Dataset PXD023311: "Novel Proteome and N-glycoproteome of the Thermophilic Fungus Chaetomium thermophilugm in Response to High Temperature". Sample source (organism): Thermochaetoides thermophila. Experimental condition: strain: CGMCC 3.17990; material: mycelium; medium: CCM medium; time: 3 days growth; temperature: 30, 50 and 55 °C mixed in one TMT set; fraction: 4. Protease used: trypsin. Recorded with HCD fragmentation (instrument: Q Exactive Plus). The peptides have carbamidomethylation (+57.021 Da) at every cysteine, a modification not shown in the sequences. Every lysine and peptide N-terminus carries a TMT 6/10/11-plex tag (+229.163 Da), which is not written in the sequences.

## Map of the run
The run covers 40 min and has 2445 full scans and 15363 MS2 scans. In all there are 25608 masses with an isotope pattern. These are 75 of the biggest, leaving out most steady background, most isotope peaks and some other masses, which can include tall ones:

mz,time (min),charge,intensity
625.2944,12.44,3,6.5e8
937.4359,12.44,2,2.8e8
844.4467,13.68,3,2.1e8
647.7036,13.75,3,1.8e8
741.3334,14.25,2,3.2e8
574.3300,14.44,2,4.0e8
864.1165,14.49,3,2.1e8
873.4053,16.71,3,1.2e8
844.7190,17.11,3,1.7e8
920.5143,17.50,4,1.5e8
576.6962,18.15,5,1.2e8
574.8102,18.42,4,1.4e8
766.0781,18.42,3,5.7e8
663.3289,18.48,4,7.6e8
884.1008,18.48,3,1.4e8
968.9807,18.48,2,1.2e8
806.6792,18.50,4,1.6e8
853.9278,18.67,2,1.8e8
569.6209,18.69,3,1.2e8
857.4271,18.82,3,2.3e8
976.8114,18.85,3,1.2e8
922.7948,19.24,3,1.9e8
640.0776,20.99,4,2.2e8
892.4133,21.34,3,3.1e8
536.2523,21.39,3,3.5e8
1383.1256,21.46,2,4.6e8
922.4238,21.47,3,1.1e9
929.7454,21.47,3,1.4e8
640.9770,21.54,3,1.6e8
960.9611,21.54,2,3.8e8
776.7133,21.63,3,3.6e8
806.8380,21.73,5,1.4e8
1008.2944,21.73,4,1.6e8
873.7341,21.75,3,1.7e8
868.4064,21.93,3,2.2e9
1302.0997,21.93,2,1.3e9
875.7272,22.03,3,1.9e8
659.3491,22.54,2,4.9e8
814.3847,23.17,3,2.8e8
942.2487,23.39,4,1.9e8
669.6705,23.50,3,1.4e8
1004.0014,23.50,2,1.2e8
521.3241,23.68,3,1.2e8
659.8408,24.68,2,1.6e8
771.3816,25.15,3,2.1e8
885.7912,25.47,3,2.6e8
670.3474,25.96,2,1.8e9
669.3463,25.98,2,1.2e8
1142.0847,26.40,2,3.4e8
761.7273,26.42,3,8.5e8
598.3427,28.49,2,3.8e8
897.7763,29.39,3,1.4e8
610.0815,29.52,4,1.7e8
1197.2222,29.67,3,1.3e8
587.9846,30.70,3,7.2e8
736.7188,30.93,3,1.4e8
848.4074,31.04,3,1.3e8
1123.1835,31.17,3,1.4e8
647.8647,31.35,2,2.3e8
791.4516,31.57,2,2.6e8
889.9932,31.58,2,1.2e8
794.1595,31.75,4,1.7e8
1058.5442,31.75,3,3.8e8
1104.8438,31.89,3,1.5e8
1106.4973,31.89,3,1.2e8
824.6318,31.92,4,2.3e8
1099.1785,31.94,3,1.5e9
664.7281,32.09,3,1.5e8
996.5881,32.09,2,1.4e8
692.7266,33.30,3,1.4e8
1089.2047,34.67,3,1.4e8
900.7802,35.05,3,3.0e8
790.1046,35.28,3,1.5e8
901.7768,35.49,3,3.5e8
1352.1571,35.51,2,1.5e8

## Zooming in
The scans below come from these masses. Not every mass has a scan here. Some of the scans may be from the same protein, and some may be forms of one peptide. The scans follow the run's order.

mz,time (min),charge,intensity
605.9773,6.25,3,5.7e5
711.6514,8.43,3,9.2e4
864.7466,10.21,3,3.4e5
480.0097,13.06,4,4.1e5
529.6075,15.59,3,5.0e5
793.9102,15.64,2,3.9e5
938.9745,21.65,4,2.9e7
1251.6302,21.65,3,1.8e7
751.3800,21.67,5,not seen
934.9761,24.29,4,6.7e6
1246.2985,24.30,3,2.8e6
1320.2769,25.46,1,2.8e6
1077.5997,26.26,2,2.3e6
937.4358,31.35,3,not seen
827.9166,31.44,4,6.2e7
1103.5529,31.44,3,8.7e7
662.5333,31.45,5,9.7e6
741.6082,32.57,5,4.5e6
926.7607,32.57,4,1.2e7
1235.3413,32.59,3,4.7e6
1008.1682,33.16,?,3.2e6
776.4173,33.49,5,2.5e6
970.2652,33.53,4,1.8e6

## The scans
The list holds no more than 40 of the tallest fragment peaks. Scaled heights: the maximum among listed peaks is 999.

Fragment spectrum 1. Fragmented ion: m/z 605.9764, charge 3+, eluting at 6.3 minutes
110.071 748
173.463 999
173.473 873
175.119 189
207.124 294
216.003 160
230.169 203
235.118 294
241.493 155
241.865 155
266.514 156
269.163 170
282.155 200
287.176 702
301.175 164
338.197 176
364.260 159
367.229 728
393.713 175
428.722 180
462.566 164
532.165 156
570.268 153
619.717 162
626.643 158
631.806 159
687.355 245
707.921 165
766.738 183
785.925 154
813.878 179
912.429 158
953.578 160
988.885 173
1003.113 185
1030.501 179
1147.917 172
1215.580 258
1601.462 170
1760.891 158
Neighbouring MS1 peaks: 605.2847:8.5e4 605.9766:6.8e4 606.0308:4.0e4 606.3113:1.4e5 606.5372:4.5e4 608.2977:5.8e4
Matched peaks:
110.071	H immonium
175.119	y1
230.169	intact tag
301.175	b3++
367.229	b1
393.713	b5++
687.355	y5
1030.501	y8
1215.580	y10
Proposed sequence: HPHGQSQQQQQQR
Match confidence: medium
From: Zn(2)-C6 fungal-type domain-containing protein (CTHT_0031550, G0S4M6, Chaetomium thermophilum), if the peptide is right

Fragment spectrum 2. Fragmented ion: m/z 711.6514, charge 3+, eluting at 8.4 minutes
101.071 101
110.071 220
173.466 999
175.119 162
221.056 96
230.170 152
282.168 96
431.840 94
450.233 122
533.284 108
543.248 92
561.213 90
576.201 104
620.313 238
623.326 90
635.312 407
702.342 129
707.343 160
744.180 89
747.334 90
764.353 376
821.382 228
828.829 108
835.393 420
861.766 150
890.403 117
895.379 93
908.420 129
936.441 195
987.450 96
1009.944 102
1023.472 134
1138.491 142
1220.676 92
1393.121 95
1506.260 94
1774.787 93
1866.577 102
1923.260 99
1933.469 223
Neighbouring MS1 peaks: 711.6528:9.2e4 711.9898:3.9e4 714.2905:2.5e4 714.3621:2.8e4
Matched peaks:
101.071	Q immonium
175.119	y1
230.170	intact tag
450.233	y4
533.284	b3
620.313	b4
635.312	y6
707.343	b5
747.334	y7-NH3
764.353	y7
821.382	b6
835.393	y8
890.403	b7-H2O
908.420	b7
936.441	y9
1023.472	y10
1138.491	y11
Proposed sequence: SESSSNSSDSTAEGQSTSR
Match confidence: high
From: O-methyltransferase C-terminal domain-containing protein (CTHT_0014040, G0S1L6, Chaetomium thermophilum)

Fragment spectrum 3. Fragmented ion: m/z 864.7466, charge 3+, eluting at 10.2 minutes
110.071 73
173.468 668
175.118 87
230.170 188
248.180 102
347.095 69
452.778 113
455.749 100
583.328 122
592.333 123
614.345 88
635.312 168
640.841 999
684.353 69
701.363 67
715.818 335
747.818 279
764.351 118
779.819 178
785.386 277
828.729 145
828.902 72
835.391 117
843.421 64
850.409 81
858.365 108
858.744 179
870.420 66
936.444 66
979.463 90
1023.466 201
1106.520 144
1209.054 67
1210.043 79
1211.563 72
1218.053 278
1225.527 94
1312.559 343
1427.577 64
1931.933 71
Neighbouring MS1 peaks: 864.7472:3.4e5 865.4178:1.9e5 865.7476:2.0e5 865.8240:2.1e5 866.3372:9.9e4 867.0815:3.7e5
Against scan 2, the neutral mass is about 459.29 Da heavier. Shared peaks include that scan's y1, y6, y7, y8, y9 and y10.
Matched peaks:
175.118	y1
230.170	intact tag
452.778	b4++
583.328	b7++
635.312	y6
640.841	b8++
684.353	b9++
764.351	y7
785.386	b11++
828.902	b12++
835.391	y8
858.744	parent-H2O+++
870.420	b13-H2O++
936.444	y9
979.463	b15++
1023.466	y10
1106.520	b18-H2O++
1225.527	y12
1312.559	y13
1427.577	y14
Proposed sequence: TKSESSSN(deam)SSDSTAEGQSTSR
Match confidence: high
From: O-methyltransferase C-terminal domain-containing protein (CTHT_0014040, G0S1L6, Chaetomium thermophilum)

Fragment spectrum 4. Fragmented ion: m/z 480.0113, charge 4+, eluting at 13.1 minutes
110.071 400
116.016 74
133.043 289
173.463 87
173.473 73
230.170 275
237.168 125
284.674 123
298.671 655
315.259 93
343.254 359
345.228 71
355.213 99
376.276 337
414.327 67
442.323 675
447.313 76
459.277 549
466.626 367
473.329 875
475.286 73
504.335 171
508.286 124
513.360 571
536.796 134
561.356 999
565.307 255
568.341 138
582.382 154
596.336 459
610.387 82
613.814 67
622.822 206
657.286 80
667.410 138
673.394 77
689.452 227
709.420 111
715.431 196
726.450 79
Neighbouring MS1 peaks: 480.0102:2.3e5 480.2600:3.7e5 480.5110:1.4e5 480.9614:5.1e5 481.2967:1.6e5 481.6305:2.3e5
Matched peaks:
110.071	H immonium
133.043	C(cam) immonium
230.170	intact tag
237.168	y2++
315.259	a1
343.254	b1
376.276	y1
414.327	a2
442.323	b2
473.329	y2
508.286	y8++
513.360	b3
536.796	y9++
565.307	y10++
610.387	y3
613.814	y11-H2O++
622.822	y11++
667.410	y4
673.394	b4
Proposed sequence: IVACDGGGGPHGHPK
Match confidence: high
From: NADH-ubiquinone oxidoreductase-like protein (CTHT_0026400, G0S6J1, Chaetomium thermophilum)

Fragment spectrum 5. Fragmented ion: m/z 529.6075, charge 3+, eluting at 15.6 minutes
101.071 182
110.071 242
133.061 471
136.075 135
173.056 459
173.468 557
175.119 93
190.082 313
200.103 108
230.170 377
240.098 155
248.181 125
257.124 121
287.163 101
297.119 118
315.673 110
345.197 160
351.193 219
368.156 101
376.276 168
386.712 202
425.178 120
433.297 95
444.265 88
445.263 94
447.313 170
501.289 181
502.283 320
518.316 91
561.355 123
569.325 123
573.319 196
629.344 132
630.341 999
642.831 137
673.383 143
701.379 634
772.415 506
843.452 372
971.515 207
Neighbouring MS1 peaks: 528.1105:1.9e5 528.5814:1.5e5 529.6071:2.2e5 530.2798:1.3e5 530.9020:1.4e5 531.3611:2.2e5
Matched peaks:
101.071	Q immonium
133.061	y1
173.056	y2-NH3
190.082	y2
200.103	internal AQ
230.170	intact tag
257.124	internal QQ
445.263	b3
502.283	b4
573.319	b5
630.341	b6
673.383	a7
701.379	b7
772.415	b8
843.452	b9
971.515	b10
Proposed sequence: GASGAGAAAQQQGLGN
Match confidence: high
From: UV excision repair protein RAD23 (CTHT_0025730, G0S673, Chaetomium thermophilum)

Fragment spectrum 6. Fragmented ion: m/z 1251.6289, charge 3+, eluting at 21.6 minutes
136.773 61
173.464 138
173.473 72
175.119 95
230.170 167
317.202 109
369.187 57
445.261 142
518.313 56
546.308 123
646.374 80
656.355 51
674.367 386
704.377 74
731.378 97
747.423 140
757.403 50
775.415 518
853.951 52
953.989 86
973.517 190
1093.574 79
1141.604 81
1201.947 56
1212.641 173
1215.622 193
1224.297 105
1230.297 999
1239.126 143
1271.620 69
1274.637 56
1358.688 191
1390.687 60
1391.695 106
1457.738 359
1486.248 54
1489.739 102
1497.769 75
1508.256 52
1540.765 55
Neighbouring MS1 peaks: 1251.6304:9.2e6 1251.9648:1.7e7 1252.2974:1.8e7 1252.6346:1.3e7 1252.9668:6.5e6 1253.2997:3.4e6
Matched peaks:
175.119	y1
230.170	intact tag
317.202	b1
369.187	y3-NH3
445.261	b2
518.313	a3
546.308	b3
646.374	a4
656.355	b4-H2O
674.367	b4
747.423	a5
757.403	b5-H2O
775.415	b5
973.517	b7
1093.574	y11-CH4SO
1141.604	b9
1212.641	b10
1230.297	parent-CH4SO+++
1358.688	y28-CH4SO++
1390.687	y28++
1457.738	y30-CH4SO++
1489.739	y30++
Proposed sequence: SQTQTPTPAAPTATAEAEVAETGRPASAVM(ox)QAPNR
Match confidence: fairly high
From: NADH-ubiquinone oxidoreductase-like protein (CTHT_0026400, G0S6J1, Chaetomium thermophilum)

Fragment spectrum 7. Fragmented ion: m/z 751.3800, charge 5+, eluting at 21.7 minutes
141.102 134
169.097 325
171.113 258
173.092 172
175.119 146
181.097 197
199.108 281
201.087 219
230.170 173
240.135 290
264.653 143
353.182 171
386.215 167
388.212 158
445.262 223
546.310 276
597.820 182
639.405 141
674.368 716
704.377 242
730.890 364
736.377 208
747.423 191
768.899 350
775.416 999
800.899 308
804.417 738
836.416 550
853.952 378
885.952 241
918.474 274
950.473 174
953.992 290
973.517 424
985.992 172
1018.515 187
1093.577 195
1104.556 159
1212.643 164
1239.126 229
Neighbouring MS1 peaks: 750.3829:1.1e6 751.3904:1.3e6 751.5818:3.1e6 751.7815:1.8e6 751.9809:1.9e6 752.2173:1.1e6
The same neutral mass as scan 6, in a different charge state and at about the same time. The peaks in common include scan 6's b2, b3, b4, b5, b7, b10 and y1.
Matched peaks:
141.102	internal PA-CO
169.097	internal PA
171.113	internal VA
173.092	internal TA
175.119	y1
181.097	internal TP-H2O
199.108	internal TP
201.087	internal AE
230.170	intact tag
240.135	internal PAA
386.215	y3
445.262	b2
546.310	b3
674.368	b4
704.377	y14-CH4SO++
736.377	y14++
747.423	a5
768.899	y15-CH4SO++
775.416	b5
800.899	y15++
804.417	y16-CH4SO++
836.416	y16++
853.952	y17-CH4SO++
885.952	y17++
918.474	y18-CH4SO++
950.473	y18++
953.992	y19-CH4SO++
973.517	b7
985.992	y19++
1093.577	y11-CH4SO
1212.643	b10
Proposed sequence: SQTQTPTPAAPTATAEAEVAETGRPASAVM(ox)QAPNR
Match confidence: fairly high
From: NADH-ubiquinone oxidoreductase-like protein (CTHT_0026400, G0S6J1, Chaetomium thermophilum)

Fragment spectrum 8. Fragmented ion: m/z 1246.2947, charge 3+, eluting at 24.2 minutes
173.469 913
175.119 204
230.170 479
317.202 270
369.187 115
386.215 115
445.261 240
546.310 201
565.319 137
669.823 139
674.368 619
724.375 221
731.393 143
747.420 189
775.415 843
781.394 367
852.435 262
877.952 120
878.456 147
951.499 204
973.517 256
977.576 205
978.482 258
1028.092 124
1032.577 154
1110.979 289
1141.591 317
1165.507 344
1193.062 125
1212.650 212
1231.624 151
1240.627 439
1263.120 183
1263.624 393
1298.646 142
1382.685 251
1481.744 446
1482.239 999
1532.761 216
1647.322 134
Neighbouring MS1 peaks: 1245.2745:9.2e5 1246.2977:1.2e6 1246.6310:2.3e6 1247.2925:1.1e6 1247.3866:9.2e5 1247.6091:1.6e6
Compared with scan 7, this peptide measures about 16.00 Da lighter. The peaks in common include that scan's b2, b3, b4, b5, b7, b10, y1 and y3. Shifted by that mass, divided by the ion's charge: scan 7's y17++ to 877.952.
Matched peaks:
175.119	y1
230.170	intact tag
317.202	b1
369.187	y3-NH3
386.215	y3
445.261	b2
546.310	b3
674.368	b4
747.420	a5
775.415	b5
877.952	y17++
878.456	y17++ isotope
973.517	b7
1212.650	b10
1240.627	parent-NH3+++
1263.120	y25++
1263.624	y25++ isotope
1298.646	b24++
1481.744	y30++
1482.239	y30++ isotope
Proposed sequence: SQTQTPTPAAPTATAEAEVAETGRPASAVMQAPNR
Match confidence: fairly high
From: NADH-ubiquinone oxidoreductase-like protein (CTHT_0026400, G0S6J1, Chaetomium thermophilum)

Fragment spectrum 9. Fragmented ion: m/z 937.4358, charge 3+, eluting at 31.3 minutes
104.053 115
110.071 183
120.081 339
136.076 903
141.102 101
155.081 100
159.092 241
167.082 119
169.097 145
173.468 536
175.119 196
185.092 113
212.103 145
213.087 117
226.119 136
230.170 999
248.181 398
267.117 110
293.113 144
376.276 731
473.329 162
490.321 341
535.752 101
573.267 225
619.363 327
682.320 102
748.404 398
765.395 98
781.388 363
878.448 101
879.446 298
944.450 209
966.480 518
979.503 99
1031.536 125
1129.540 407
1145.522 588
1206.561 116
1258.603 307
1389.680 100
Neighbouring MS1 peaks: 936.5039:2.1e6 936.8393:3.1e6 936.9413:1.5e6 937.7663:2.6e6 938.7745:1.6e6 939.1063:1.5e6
Matched peaks:
104.053	M immonium
136.076	Y immonium
230.170	intact tag
293.113	internal YE
376.276	y1
490.321	y2
619.363	y3
748.404	y4
878.448	b6-CH4SO
879.446	y5
966.480	y6
1129.540	y7
Proposed sequence: N(deam)M(ox)TSVYSGGLMYEYSMEENK with an M+2 precursor
Match confidence: low
Alternatives: NM(ox)TSVYSGGLMYEYSMEENK with an M+3 precursor (very low); NMTSVYSGGLM(ox)YEYSMEENK with an M+3 precursor (very low)
From: 1,3-beta-glucanosyltransferase (CTHT_0035460, G0S6S8, Chaetomium thermophilum)

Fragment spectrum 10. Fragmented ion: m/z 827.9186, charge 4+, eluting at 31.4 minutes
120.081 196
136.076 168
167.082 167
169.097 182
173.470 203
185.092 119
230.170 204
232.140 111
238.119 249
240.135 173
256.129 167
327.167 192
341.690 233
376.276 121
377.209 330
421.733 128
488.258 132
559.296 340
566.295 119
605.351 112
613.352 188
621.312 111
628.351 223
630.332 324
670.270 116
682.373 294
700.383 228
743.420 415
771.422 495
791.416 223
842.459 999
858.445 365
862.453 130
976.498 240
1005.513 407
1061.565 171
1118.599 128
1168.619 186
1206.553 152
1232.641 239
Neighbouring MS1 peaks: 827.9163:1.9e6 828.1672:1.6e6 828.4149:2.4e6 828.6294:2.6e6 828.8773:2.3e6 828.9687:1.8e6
Matched peaks:
120.081	F immonium
167.082	internal PS-H2O
169.097	internal PA
185.092	internal PS
230.170	intact tag
232.140	y2
238.119	internal APS-H2O
240.135	internal AAP
256.129	internal APS
327.167	internal SAAP
488.258	y4
559.296	y5
613.352	b5
630.332	y6
670.270	internal PEDDNV
682.373	b6-H2O
700.383	b6
743.420	y7
771.422	b7
842.459	b8
858.445	y8
1005.513	y9
1118.599	y10
1168.619	b12
1232.641	y11
Proposed sequence: SPAGASAAPSAAPAAPEDDNVNLFDLAAQQGR
Match confidence: fairly high
From: UV excision repair protein RAD23 (CTHT_0025730, G0S673, Chaetomium thermophilum)

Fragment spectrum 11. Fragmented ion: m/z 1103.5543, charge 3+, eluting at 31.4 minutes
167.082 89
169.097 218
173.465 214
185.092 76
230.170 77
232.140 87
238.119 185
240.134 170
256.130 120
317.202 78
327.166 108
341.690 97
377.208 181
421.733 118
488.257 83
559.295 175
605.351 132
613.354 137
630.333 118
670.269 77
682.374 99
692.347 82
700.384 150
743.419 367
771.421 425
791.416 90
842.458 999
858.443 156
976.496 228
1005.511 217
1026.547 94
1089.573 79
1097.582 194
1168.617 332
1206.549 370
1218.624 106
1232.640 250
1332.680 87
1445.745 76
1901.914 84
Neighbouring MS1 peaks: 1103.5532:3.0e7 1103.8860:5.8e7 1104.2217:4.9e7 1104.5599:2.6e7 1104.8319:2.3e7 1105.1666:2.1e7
The same neutral mass as scan 10, in a different charge state and at about the same time. Recurring here: scan 10's y2, y4, y5, y6, y7, y8, y9 and y11.
Matched peaks:
167.082	internal PS-H2O
169.097	internal PA
185.092	internal PS
230.170	intact tag
232.140	y2
238.119	internal APS-H2O
240.134	internal AAP
256.130	internal APS
317.202	b1
327.166	internal SAAP
488.257	y4
559.295	y5
613.354	b5
630.333	y6
670.269	internal PEDDNV
682.374	b6-H2O
700.384	b6
743.419	y7
771.421	b7
842.458	b8
858.443	y8
1005.511	y9
1026.547	b10
1097.582	b11
1168.617	b12
1232.640	y11
1445.745	y13
1901.914	y17
Proposed sequence: SPAGASAAPSAAPAAPEDDNVNLFDLAAQQGR
Match confidence: high
From: UV excision repair protein RAD23 (CTHT_0025730, G0S673, Chaetomium thermophilum)

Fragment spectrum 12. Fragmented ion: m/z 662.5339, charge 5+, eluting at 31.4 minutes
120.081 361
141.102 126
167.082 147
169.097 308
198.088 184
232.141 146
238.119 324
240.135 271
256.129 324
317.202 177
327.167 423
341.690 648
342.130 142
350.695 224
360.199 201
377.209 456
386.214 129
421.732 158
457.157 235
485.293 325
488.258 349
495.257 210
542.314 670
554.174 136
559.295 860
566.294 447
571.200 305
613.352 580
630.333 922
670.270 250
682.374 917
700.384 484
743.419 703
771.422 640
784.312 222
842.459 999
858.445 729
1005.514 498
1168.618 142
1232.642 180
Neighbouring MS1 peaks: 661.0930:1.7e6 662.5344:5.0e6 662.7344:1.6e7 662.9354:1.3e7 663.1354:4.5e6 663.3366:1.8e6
The same neutral mass as scan 11, at another charge and at about the same time. Recurring here: scan 11's y2, y4, y5, y6, y7, y8, y9 and y11.
Matched peaks:
120.081	F immonium
141.102	internal PA-CO
169.097	internal PA
232.141	y2
238.119	internal APS-H2O
240.135	internal AAP
256.129	internal APS
317.202	b1
327.167	internal SAAP
342.130	internal PED
360.199	y3
457.157	internal PEDD
485.293	b3
488.258	y4
495.257	internal PSAAPA
542.314	b4
559.295	y5
571.200	internal PEDDN
613.352	b5
630.333	y6
670.270	internal PEDDNV
682.374	b6-H2O
700.384	b6
743.419	y7
771.422	b7
842.459	b8
858.445	y8
1005.514	y9
1168.618	b12
1232.642	y11
Proposed sequence: SPAGASAAPSAAPAAPEDDNVNLFDLAAQQGR
Match confidence: high
From: UV excision repair protein RAD23 (CTHT_0025730, G0S673, Chaetomium thermophilum)

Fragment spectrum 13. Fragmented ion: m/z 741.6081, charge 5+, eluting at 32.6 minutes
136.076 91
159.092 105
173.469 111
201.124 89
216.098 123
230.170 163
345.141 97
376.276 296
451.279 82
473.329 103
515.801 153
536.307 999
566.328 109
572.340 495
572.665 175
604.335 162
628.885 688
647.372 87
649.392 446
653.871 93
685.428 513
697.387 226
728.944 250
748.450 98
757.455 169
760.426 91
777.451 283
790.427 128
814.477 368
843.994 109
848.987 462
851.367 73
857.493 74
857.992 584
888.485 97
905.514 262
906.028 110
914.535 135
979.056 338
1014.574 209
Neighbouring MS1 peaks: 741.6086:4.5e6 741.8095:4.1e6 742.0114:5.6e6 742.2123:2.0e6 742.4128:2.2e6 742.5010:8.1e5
Matched peaks:
201.124	internal LS
216.098	internal SQ
230.170	intact tag
345.141	internal SAAD
376.276	y1
451.279	b4++
515.801	b5++
536.307	y2
572.340	b6++
628.885	b7++
649.392	y3
685.428	b8++
728.944	b9++
748.450	b10-H2O++
757.455	b10++
760.426	y4-NH3
777.451	y4
814.477	b11++
848.987	b12-H2O++
857.992	b12++
888.485	y5-NH3
905.514	y5
906.028	b13-NH3++
914.535	b13++
979.056	b14++
1014.574	b15++
Proposed sequence: AQKDELILSGNSLEAVSQSAADIQQICK
Match confidence: high
From: 60S ribosomal protein l9-like protein (CTHT_0009740, G0S0E5, Chaetomium thermophilum)

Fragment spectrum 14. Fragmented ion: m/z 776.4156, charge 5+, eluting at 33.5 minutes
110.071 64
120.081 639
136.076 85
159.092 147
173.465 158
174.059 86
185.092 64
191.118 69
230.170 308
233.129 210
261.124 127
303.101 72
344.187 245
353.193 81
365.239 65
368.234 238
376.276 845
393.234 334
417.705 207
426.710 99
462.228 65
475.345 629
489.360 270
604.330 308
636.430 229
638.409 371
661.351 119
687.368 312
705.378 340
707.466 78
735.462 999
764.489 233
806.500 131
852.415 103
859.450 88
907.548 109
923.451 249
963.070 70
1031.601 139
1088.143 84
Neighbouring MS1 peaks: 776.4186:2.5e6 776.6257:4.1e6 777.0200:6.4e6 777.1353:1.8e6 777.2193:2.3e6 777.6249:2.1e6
Matched peaks:
110.071	H immonium
120.081	F immonium
136.076	Y immonium
230.170	intact tag
233.129	internal PY-CO
261.124	internal PY
365.239	a1
368.234	y4++
376.276	y1
393.234	b1
475.345	y2
604.330	b3
638.409	y3
687.368	b4-H2O
705.378	b4
735.462	y4
806.500	y5
852.415	b5
859.450	b6-CH4SO
907.548	y6
923.451	b6
Proposed sequence: YPNTM(ox)AFFSGN(deam)EVIHDLKNTTLTAPYVK with an M+2 precursor
Match confidence: low
Alternatives: YPNTM(ox)AFFSGNEVIHDLKN(deam)TTLTAPYVK with an M+2 precursor (very low); YPNTM(ox)AFFSGNEVIHDLKNTTLTAPYVK with an M+3 precursor (very low)
From: 1,3-beta-glucanosyltransferase (CTHT_0035460, G0S6S8, Chaetomium thermophilum)

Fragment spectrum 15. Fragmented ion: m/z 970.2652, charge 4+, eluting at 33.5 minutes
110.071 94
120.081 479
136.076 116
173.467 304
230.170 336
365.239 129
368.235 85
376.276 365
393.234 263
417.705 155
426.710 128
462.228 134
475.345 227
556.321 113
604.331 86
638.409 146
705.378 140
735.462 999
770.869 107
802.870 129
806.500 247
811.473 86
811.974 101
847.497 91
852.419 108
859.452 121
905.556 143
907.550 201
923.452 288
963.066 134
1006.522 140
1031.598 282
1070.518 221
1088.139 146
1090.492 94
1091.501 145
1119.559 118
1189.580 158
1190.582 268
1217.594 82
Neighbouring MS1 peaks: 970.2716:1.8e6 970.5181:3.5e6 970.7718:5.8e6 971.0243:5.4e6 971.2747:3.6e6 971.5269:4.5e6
Matched peaks:
110.071	H immonium
120.081	F immonium
136.076	Y immonium
230.170	intact tag
365.239	a1
368.235	y4++
376.276	y1
393.234	b1
475.345	y2
604.331	b3
638.409	y3
705.378	b4
735.462	y4
806.500	y5
852.419	b5
859.452	b6-CH4SO
907.550	y6
923.452	b6
1006.522	b7-CH4SO
1070.518	b7
1217.594	b8
Proposed sequence: YPNTM(ox)AFFSGNEVIHDLKN(deam)TTLTAPYVK with an M+2 precursor
Match confidence: low
Alternatives: YPNTM(ox)AFFSGNEVIHDLKNTTLTAPYVK with an M+3 precursor (very low); YPNTM(ox)AFFSGN(deam)EVIHDLKNTTLTAPYVK with an M+2 precursor (very low)
From: 1,3-beta-glucanosyltransferase (CTHT_0035460, G0S6S8, Chaetomium thermophilum)

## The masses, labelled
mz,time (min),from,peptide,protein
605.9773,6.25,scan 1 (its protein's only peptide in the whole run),HPHGQSQQQQQQR (uncertain),"Zn(2)-C6 fungal-type domain-containing protein (G0S4M6), if the peptide is right (rests on one peptide)"
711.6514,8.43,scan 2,SESSSNSSDSTAEGQSTSR,O-methyltransferase C-terminal domain-containing protein (G0S1L6)
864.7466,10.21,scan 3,TKSESSSN(deam)SSDSTAEGQSTSR,O-methyltransferase C-terminal domain-containing protein (G0S1L6)
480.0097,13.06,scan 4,IVACDGGGGPHGHPK,NADH-ubiquinone oxidoreductase-like protein (G0S6J1)
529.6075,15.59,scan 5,GASGAGAAAQQQGLGN,UV excision repair protein RAD23 (G0S673)
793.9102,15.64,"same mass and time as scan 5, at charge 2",GASGAGAAAQQQGLGN,UV excision repair protein RAD23 (G0S673)
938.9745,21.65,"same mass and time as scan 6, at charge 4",SQTQTPTPAAPTATAEAEVAETGRPASAVM(ox)QAPNR,NADH-ubiquinone oxidoreductase-like protein (G0S6J1)
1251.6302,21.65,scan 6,SQTQTPTPAAPTATAEAEVAETGRPASAVM(ox)QAPNR,NADH-ubiquinone oxidoreductase-like protein (G0S6J1)
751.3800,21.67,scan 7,SQTQTPTPAAPTATAEAEVAETGRPASAVM(ox)QAPNR,NADH-ubiquinone oxidoreductase-like protein (G0S6J1)
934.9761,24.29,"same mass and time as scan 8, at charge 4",SQTQTPTPAAPTATAEAEVAETGRPASAVMQAPNR,NADH-ubiquinone oxidoreductase-like protein (G0S6J1)
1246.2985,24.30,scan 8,SQTQTPTPAAPTATAEAEVAETGRPASAVMQAPNR,NADH-ubiquinone oxidoreductase-like protein (G0S6J1)
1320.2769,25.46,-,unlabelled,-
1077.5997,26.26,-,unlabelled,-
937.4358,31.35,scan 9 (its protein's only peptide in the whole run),N(deam)M(ox)TSVYSGGLMYEYSMEENK with an M+2 precursor (modification uncertain),"1,3-beta-glucanosyltransferase (G0S6S8) (rests on one peptide)"
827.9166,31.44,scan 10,SPAGASAAPSAAPAAPEDDNVNLFDLAAQQGR,UV excision repair protein RAD23 (G0S673)
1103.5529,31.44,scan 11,SPAGASAAPSAAPAAPEDDNVNLFDLAAQQGR,UV excision repair protein RAD23 (G0S673)
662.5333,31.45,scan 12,SPAGASAAPSAAPAAPEDDNVNLFDLAAQQGR,UV excision repair protein RAD23 (G0S673)
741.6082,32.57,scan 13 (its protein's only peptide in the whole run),AQKDELILSGNSLEAVSQSAADIQQICK,60S ribosomal protein l9-like protein (G0S0E5) (rests on one peptide)
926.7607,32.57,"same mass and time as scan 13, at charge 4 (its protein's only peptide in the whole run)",AQKDELILSGNSLEAVSQSAADIQQICK,60S ribosomal protein l9-like protein (G0S0E5) (rests on one peptide)
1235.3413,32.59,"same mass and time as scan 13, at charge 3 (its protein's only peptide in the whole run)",AQKDELILSGNSLEAVSQSAADIQQICK,60S ribosomal protein l9-like protein (G0S0E5) (rests on one peptide)
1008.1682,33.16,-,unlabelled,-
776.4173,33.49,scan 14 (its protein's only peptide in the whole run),YPNTM(ox)AFFSGN(deam)EVIHDLKNTTLTAPYVK with an M+2 precursor (uncertain),"1,3-beta-glucanosyltransferase (G0S6S8) (rests on one peptide)"
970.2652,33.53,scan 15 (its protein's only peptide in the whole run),YPNTM(ox)AFFSGNEVIHDLKN(deam)TTLTAPYVK with an M+2 precursor (uncertain),"1,3-beta-glucanosyltransferase (G0S6S8) (rests on one peptide)"

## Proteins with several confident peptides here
- Scans 2 and 3: 2 peptides of O-methyltransferase C-terminal domain-containing protein (CTHT_0014040, G0S1L6, Chaetomium thermophilum). These scans cover residues 66-86 of its 523 residues.
- Scans 4, 6, 7 and 8: 2 peptides of NADH-ubiquinone oxidoreductase-like protein (CTHT_0026400, G0S6J1, Chaetomium thermophilum). These scans cover residues 30-64 and 114-128 of its 178 residues.
- Scans 5, 10, 11 and 12: 2 peptides of UV excision repair protein RAD23 (CTHT_0025730, G0S673, Chaetomium thermophilum). These scans cover residues 200-231 and 237-252 of its 376 residues.
- Scans 9, 14 and 15: 2 peptides of 1,3-beta-glucanosyltransferase (CTHT_0035460, G0S6S8, Chaetomium thermophilum). These scans cover residues 152-179 and 284-303 of its 453 residues.